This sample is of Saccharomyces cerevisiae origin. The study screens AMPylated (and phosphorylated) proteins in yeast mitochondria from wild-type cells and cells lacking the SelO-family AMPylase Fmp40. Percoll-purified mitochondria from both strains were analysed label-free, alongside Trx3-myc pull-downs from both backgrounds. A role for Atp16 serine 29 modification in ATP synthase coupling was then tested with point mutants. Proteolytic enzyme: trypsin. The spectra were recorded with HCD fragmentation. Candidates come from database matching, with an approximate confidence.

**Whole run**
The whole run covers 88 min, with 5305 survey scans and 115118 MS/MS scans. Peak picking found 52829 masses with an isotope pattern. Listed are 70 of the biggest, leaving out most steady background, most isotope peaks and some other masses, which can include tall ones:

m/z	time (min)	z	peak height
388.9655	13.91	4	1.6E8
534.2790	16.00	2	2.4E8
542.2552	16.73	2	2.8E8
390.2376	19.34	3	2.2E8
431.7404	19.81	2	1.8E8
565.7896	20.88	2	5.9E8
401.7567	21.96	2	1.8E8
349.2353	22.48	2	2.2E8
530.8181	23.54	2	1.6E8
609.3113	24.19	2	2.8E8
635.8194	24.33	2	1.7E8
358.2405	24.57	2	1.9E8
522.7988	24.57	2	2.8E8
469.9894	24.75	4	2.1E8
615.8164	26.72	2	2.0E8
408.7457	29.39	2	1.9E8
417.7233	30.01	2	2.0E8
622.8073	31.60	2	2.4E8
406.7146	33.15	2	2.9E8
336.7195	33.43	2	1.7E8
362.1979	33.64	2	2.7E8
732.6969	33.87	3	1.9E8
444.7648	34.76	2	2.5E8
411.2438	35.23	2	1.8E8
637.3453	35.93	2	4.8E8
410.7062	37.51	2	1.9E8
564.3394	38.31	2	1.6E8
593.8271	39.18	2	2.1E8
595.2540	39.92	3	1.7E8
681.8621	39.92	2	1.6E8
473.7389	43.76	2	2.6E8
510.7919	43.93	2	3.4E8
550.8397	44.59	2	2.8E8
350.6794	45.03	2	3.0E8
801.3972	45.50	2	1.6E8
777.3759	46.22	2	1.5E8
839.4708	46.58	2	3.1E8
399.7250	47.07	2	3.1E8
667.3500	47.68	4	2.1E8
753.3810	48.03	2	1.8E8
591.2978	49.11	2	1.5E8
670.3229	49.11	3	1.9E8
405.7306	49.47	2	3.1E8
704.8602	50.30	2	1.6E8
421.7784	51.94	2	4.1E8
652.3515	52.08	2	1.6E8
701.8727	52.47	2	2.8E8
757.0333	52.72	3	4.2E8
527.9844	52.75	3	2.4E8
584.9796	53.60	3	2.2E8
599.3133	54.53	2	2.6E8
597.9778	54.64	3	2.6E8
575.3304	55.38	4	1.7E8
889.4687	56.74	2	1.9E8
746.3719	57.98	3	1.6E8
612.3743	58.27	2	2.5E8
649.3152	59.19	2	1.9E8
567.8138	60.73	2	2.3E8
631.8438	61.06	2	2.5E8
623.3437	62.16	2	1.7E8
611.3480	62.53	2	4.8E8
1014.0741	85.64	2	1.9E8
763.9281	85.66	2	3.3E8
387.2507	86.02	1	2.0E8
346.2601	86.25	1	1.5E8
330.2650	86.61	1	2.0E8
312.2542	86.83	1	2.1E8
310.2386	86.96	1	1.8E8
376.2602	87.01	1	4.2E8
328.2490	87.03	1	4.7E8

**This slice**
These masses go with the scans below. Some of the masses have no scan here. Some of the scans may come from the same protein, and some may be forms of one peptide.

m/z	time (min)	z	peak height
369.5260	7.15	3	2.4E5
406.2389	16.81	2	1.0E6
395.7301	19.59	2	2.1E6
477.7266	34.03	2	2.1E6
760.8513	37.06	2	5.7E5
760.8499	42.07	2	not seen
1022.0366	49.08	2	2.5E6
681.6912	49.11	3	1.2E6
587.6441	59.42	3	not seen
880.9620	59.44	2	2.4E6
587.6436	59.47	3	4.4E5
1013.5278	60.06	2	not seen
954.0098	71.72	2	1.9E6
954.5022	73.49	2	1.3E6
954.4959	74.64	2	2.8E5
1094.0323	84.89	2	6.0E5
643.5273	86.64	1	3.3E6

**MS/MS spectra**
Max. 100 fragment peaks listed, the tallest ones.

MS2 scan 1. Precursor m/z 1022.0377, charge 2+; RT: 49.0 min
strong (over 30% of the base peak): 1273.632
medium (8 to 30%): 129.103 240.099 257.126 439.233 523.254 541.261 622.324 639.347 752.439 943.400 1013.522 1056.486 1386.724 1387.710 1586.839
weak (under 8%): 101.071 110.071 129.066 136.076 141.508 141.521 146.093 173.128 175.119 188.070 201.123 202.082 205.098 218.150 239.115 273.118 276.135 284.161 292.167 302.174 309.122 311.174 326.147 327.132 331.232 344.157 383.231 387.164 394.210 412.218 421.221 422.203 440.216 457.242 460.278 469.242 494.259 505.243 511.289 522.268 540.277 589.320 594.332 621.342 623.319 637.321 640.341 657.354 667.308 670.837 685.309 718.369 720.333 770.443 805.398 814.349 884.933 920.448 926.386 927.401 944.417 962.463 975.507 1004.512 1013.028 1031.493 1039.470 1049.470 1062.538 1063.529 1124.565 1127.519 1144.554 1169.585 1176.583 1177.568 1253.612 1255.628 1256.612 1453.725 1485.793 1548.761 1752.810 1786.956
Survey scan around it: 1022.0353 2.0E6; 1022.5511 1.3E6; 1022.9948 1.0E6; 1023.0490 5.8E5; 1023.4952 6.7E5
Ions assigned: 218.150: y2 | 331.232: y3 | 460.278: y4 | 589.320: y5 | 718.369: y6 | 805.398: y7 | 975.507: y9 | 1062.538: y10 | 1176.583: y11 | 1273.632: y12 | 637.321: y12(2+) | 1386.724: y13 | 1485.793: y14 | 1586.839: y15 | 1786.956: y17 | 257.126: b2 | 344.157: b3 | 457.242: b4 | 657.354: b6 | 770.443: b7 | 129.103: y1-H2O | 201.123: y2-NH3 | 523.254: y10-NH3(2+) | 1255.628: y12-H2O | 1256.612: y12-NH3 | 239.115: b2-H2O | 240.099: b2-NH3 | 326.147: b3-H2O | 327.132: b3-NH3 | 439.233: b4-H2O | 440.216: b4-NH3 | 540.277: b5-H2O | 541.261: b5-NH3 | 639.347: b6-H2O | 640.341: b6-NH3 | 752.439: b7-H2O | 101.071: a1 | 1013.028: precursor-H2O(2+) | 1013.522: precursor-NH3(2+) | 202.082: int. NS | 284.161: int. SIT-H2O | 302.174: int. SIT | 412.218: int. IPNS | 469.242: int. PNSGL
Call: QQSITVIPNSGLSEEEIAK
How sure: 0.99
Lower-ranked matches: nothing close

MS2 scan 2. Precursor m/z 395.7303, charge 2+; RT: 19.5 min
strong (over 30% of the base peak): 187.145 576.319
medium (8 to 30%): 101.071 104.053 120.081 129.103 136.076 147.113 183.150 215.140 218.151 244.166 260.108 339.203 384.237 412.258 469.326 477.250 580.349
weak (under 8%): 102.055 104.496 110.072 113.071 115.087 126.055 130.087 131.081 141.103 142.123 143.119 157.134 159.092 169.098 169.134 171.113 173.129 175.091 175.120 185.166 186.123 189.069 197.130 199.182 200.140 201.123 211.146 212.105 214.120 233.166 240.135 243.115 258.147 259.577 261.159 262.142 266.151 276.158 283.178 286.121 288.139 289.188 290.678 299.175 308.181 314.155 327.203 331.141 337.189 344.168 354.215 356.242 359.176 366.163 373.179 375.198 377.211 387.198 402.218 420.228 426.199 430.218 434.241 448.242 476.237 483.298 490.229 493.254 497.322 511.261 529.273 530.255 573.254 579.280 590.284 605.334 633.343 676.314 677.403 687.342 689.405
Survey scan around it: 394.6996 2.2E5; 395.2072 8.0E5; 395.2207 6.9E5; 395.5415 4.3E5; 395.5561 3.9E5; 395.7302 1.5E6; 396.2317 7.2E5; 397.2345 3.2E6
Ions assigned: 147.113: y1 | 218.151: y2 | 289.188: y3 | 420.228: y4 | 477.250: y5 | 576.319: y6 | 689.405: y7 | 215.140: b2 | 129.103: y1-H2O | 130.087: y1-NH3 | 200.140: y2-H2O | 201.123: y2-NH3 | 402.218: y4-H2O | 197.130: b2-H2O | 187.145: a2 | 260.108: int. GMA | 288.139: int. VGM | 359.176: int. VGMA | 104.053: imm(M)
Call: TLVGMAAK
How sure: 0.99
Lower-ranked matches: nothing close

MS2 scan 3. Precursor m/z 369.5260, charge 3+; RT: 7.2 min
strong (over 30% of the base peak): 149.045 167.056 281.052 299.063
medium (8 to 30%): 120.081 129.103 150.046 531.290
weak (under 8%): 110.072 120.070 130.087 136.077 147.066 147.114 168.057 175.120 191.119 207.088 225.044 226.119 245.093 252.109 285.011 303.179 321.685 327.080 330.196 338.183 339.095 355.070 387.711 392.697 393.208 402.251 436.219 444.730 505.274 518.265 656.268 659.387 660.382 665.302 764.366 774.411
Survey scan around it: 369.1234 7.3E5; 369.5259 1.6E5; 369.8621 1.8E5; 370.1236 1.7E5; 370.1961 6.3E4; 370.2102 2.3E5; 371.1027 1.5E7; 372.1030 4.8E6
Ions assigned: 175.120: y1 | 303.179: y2 | 402.251: y3 | 531.290: y4 | 659.387: y5 | 330.196: y5(2+) | 774.411: y6 | 387.711: y6(2+) | 444.730: y7(2+) | 518.265: y8(2+) | 321.685: y5-NH3(2+) | 436.219: y7-NH3(2+) | 191.119: a2 | 120.081: imm(F)
Call: AFNDKEVQR
How sure: 0.99
Lower-ranked matches: nothing close

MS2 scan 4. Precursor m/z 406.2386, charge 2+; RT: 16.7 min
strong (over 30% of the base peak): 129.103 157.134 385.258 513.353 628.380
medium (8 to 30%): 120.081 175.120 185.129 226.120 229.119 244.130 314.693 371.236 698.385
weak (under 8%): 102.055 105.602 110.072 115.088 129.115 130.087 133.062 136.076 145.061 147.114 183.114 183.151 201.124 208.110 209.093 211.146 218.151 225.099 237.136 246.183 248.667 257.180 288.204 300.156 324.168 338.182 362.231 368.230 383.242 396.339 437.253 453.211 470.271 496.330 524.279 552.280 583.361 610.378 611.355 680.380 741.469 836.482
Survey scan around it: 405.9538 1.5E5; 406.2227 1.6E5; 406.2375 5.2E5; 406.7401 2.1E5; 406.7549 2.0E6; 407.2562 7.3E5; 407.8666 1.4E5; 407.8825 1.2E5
Ions assigned: 147.114: y1 | 246.183: y2 | 383.242: y3 | 470.271: y4 | 583.361: y5 | 698.385: y6 | 229.119: b2 | 129.103: y1-H2O | 130.087: y1-NH3 | 680.380: y6-H2O | 201.124: a2 | 110.072: imm(H)
Call: IDLSHVK
How sure: 0.90
Lower-ranked matches: nothing close

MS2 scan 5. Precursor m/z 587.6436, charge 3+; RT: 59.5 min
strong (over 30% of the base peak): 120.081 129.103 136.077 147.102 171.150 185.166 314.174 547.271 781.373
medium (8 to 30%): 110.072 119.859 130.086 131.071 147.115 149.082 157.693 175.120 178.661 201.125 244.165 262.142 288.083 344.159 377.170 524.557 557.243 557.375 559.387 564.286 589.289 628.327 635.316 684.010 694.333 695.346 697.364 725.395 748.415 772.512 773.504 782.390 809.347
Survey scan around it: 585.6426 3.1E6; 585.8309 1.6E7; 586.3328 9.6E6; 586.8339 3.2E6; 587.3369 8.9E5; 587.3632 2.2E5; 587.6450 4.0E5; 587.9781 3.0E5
Ions assigned: 147.115: y1 | 262.142: y2 | 377.170: y3 | 547.271: y5 | 694.333: y6 | 781.373: y7 | 725.395: b7 | 129.103: y1-H2O | 130.086: y1-NH3 | 185.166: a2 | 120.081: imm(F)
Call: VINEPTAAALSFGIDDK
How sure: 0.90
Lower-ranked matches: nothing close

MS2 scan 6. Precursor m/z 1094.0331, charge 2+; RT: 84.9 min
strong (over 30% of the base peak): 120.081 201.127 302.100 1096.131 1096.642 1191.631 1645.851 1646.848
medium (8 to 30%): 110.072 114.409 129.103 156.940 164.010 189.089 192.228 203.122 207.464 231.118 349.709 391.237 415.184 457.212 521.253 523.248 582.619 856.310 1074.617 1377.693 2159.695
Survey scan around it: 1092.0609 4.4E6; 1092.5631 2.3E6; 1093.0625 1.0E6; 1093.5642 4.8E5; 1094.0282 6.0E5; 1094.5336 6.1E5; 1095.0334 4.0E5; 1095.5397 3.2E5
Ions assigned: 521.253: y5 | 1074.617: y10 | 302.100: b3 | 415.184: b4
Call: DADIEPEDIDEVILVGGMTR
How sure: 0.60
Lower-ranked matches: other, 0.40

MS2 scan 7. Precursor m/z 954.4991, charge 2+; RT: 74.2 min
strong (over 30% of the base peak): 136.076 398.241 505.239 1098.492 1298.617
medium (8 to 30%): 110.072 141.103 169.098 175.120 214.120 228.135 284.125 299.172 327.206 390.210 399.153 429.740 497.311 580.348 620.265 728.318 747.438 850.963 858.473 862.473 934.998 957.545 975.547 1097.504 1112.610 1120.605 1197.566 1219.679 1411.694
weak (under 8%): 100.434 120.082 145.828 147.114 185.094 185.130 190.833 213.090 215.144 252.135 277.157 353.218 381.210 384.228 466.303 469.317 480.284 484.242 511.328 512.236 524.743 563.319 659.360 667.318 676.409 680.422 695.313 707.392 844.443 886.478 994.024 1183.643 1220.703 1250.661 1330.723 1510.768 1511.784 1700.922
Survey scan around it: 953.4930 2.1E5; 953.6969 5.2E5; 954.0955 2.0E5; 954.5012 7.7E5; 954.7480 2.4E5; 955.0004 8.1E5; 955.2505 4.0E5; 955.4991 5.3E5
Ions assigned: 175.120: y1 | 390.210: y3 | 505.239: y4 | 620.265: y5 | 1098.492: y9 | 1197.566: y10 | 1298.617: y11 | 1411.694: y12 | 1510.768: y13 | 214.120: b2 | 327.206: b3 | 398.241: b4 | 497.311: b5 | 381.210: b4-NH3 | 480.284: b5-NH3 | 469.317: a5 | 141.103: int. PA-CO | 169.098: int. PA | 185.130: int. LA | 228.135: int. NL | 299.172: int. NLA | 120.082: imm(F) | 136.076: imm(Y) | 1511.784: y13 iso1
Call: VNLAVITVPAYFN[Deamidated]DSQR
How sure: 0.99
Lower-ranked matches: nothing close

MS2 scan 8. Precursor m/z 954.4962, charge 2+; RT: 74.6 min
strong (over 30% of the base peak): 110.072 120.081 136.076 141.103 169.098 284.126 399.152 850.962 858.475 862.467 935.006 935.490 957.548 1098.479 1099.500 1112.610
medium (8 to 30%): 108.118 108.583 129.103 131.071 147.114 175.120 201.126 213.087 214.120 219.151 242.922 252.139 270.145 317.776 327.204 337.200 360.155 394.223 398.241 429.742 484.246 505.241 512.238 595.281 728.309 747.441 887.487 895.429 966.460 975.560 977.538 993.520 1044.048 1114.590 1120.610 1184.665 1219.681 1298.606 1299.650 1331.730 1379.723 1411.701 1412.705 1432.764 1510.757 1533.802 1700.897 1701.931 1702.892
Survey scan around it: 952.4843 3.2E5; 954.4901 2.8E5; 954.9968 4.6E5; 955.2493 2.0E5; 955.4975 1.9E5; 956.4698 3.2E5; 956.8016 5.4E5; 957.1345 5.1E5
The same precursor as scan 7 and at about the same time. The peaks in common include scan 7's b3, b4, y1, y4, y9, y11, y12 and y13.
Ions assigned: 175.120: y1 | 505.241: y4 | 1098.479: y9 | 1298.606: y11 | 1411.701: y12 | 1510.757: y13 | 214.120: b2 | 327.204: b3 | 398.241: b4 | 120.081: imm(F) | 136.076: imm(Y) | 1412.705: y12 iso1
Call: VNLAVITVPAYFN[Deamidated]DSQR
How sure: 0.75
Lower-ranked matches: other, 0.25

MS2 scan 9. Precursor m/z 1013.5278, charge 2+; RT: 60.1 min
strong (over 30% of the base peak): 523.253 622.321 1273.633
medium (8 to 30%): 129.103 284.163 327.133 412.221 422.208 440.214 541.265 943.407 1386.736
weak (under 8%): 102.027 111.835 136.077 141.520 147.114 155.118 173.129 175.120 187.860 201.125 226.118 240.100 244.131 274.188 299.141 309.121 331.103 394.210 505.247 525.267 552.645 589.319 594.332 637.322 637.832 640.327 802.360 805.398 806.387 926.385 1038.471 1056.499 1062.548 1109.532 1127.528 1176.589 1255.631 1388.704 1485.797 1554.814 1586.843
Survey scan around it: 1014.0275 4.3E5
Relative to scan 1, the neutral mass is about 17.02 Da lighter. Recurring here: that scan's y7, y10, y11, y12, y12(2+), y13, y14 and y15. Moved by the same mass: scan 1's b2 to 240.100, b3 to 327.133, b4 to 440.214, b6 to 640.327.
Ions assigned: 147.114: y1 | 589.319: y5 | 805.398: y7 | 1062.548: y10 | 1176.589: y11 | 1273.633: y12 | 637.322: y12(2+) | 1386.736: y13 | 1485.797: y14 | 1586.843: y15 | 240.100: b2 | 327.133: b3 | 440.214: b4 | 541.265: b5 | 640.327: b6 | 129.103: y1-H2O | 201.125: y2-NH3 | 1255.631: y12-H2O | 309.121: b3-H2O | 422.208: b4-H2O | 523.253: b5-H2O | 622.321: b6-H2O | 299.141: a3 | 412.221: a4
Call: [Gln->pyro-Glu]-QQSITVIPNSGLSEEEIAK
How sure: 0.99
Lower-ranked matches: nothing close

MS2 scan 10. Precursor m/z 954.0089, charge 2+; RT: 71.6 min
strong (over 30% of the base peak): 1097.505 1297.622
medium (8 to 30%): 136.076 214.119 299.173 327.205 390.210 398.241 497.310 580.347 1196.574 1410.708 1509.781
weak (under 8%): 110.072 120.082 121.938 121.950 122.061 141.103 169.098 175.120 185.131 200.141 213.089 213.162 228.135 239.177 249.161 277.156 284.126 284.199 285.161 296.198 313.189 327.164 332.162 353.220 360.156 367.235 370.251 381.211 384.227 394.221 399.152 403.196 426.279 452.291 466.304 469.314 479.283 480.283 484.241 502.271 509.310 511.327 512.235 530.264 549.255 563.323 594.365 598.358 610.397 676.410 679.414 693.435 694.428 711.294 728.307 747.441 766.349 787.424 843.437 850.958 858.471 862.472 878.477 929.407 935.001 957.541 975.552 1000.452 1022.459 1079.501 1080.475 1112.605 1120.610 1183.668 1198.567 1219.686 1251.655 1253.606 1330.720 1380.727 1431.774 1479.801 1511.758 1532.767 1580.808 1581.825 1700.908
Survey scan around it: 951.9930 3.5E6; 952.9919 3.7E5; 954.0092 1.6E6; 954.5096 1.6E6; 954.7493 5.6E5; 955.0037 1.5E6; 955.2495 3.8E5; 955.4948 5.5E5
Relative to scan 7, this peptide measures about 0.98 Da lighter. The peaks in common include that scan's b2, b3, b4, b5, y1 and y3. Shifted by that mass: scan 7's y9 to 1097.505, y10 to 1196.574, y11 to 1297.622, y12 to 1410.708, y13 to 1509.781.
Ions assigned: 175.120: y1 | 390.210: y3 | 766.349: y6 | 929.407: y7 | 1000.452: y8 | 1097.505: y9 | 549.255: y9(2+) | 1196.574: y10 | 1297.622: y11 | 1410.708: y12 | 1509.781: y13 | 1580.808: y14 | 214.119: b2 | 327.205: b3 | 398.241: b4 | 497.310: b5 | 610.397: b6 | 1079.501: y9-H2O | 1080.475: y9-NH3 | 381.211: b4-NH3 | 480.283: b5-NH3 | 693.435: b7-H2O | 469.314: a5 | 141.103: int. PA-CO | 169.098: int. PA | 185.131: int. LA | 200.141: int. NL-CO | 213.162: int. VI | 228.135: int. NL | 284.199: int. LAV | 299.173: int. NLA | 332.162: int. PAY | 120.082: imm(F) | 136.076: imm(Y)
Call: VNLAVITVPAYFNDSQR
How sure: 0.99
Lower-ranked matches: nothing close

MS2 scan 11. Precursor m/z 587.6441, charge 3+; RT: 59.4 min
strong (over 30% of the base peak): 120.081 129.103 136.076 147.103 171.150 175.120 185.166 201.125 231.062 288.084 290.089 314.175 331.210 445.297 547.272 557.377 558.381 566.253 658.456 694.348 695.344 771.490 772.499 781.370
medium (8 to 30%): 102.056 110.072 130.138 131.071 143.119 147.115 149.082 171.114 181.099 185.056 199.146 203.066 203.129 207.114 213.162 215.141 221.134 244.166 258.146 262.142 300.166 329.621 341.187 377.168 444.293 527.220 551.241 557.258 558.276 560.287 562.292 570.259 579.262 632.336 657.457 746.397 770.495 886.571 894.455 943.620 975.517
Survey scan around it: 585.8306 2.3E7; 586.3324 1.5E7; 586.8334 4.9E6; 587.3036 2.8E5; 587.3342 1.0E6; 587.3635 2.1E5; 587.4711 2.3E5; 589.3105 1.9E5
Same precursor as scan 5 and at about the same time. The peaks in common include scan 5's y1, y2, y3, y5, y6 and y7.
Ions assigned: 147.115: y1 | 262.142: y2 | 377.168: y3 | 547.272: y5 | 694.348: y6 | 781.370: y7 | 894.455: y8 | 213.162: b2 | 129.103: y1-H2O | 185.166: a2 | 341.187: int. PTAA | 102.056: imm(E) | 120.081: imm(F)
Call: VINEPTAAALSFGIDDK
How sure: 0.99
Lower-ranked matches: nothing close

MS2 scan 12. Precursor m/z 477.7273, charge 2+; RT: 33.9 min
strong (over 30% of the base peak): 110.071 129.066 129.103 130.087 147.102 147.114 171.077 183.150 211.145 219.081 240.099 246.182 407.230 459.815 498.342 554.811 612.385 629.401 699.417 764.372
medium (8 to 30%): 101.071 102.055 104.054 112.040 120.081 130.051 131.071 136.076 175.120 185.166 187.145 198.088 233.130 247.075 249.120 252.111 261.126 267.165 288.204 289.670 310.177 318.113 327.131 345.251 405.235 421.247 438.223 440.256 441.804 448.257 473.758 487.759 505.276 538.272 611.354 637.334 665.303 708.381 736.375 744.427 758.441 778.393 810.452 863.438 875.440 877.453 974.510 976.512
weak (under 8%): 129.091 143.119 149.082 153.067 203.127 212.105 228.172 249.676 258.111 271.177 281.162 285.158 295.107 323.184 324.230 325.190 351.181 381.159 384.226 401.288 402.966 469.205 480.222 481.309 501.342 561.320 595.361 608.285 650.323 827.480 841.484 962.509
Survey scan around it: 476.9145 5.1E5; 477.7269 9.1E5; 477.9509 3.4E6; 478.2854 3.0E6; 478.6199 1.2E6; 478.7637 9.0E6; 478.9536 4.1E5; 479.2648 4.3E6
Ions assigned: 147.114: y1 | 310.177: y2 | 407.230: y3 | 538.272: y4 | 637.334: y5 | 708.381: y6 | 247.075: b2 | 318.113: b3 | 129.103: y1-H2O | 130.087: y1-NH3 | 261.126: y4-NH3(2+) | 219.081: a2 | 104.054: imm(M) | 136.076: imm(Y)
Call: DMAVMPYK
How sure: 0.99
Lower-ranked matches: nothing close

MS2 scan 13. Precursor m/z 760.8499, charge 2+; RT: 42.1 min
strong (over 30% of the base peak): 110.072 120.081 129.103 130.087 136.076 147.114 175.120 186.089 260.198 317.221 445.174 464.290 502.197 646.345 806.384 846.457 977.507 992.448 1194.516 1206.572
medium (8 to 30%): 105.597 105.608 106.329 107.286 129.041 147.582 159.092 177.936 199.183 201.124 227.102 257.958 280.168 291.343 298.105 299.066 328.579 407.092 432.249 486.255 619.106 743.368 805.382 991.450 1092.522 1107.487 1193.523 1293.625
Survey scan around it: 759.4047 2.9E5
Ions assigned: 147.114: y1 | 260.198: y2 | 317.221: y3 | 432.249: y4 | 646.345: y6 | 846.457: y8 | 977.507: y9 | 1092.522: y10 | 1206.572: y11 | 186.089: b2 | 129.103: y1-H2O | 130.087: y1-NH3 | 298.105: b3-NH3
Call: ANENDMSIDVN[Deamidated]GIK
How sure: 0.99
Lower-ranked matches: nothing close

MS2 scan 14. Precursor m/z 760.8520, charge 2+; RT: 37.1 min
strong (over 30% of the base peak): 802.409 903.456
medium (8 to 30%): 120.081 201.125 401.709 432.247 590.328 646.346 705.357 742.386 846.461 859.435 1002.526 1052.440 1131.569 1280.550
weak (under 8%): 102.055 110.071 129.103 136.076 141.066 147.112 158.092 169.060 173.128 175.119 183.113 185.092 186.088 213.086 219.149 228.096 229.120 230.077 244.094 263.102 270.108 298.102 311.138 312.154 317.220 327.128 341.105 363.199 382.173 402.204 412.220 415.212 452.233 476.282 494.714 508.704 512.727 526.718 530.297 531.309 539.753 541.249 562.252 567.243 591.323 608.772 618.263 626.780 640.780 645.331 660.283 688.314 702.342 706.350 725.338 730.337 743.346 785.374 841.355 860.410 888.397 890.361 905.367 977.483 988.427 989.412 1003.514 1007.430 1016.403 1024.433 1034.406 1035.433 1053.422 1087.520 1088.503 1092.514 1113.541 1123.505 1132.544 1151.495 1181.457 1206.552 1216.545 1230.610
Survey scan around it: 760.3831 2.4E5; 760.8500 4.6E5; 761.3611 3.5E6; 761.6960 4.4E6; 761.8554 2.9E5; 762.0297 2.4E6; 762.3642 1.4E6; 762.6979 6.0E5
The same precursor as scan 13, but 5 min earlier. Recurring here: scan 13's b2, y1, y3, y4, y6, y8, y10 and y11.
Ions assigned: 147.112: y1 | 317.220: y3 | 432.247: y4 | 531.309: y5 | 646.346: y6 | 846.461: y8 | 977.483: y9 | 1092.514: y10 | 1206.552: y11 | 725.338: y13(2+) | 186.088: b2 | 129.103: y1-H2O | 415.212: y4-NH3 | 742.386: y7-NH3 | 169.060: b2-NH3 | 298.102: b3-NH3 | 158.092: a2 | 102.055: imm(E)
Call: ANENDMSIDVN[Deamidated]GIK
How sure: 0.90
Lower-ranked matches: nothing close

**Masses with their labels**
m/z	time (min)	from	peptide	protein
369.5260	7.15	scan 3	AFNDKEVQR	SSQ1
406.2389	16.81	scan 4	IDLSHVK	SSQ1 (or a close relative)
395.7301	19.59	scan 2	TLVGMAAK	SSQ1
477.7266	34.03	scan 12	DMAVMPYK	SSQ1
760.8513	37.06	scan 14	ANENDMSIDVN[Deamidated]GIK	SSQ1
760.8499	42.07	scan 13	ANENDMSIDVN[Deamidated]GIK	SSQ1
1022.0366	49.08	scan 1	QQSITVIPNSGLSEEEIAK	SSQ1
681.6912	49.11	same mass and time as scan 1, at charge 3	QQSITVIPNSGLSEEEIAK	SSQ1
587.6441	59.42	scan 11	VINEPTAAALSFGIDDK	SSQ1
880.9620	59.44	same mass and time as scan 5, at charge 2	VINEPTAAALSFGIDDK	SSQ1
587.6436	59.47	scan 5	VINEPTAAALSFGIDDK	SSQ1
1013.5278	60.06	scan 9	[Gln->pyro-Glu]-QQSITVIPNSGLSEEEIAK	SSQ1
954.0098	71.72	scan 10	VNLAVITVPAYFNDSQR	SSQ1
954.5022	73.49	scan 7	VNLAVITVPAYFN[Deamidated]DSQR	SSQ1
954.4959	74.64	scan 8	VNLAVITVPAYFN[Deamidated]DSQR (uncertain)	SSQ1, if the peptide is right
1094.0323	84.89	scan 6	DADIEPEDIDEVILVGGMTR (uncertain)	SSQ1, if the peptide is right
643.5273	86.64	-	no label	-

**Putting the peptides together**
- Scans 1, 2, 3, 4, 5, 7, 9, 10, 11, 12, 13 and 14: 8 peptides of Iron-sulfur cluster biogenesis chaperone, mitochondrial (SSQ1, Q05931). These scans cover residues 86-93, 114-130, 175-191, 208-224, 311-317, 532-550 and 618-631 of its 657 residues. 1 of the peptides could also come from a close relative. Scans 6 and 8 may belong here too.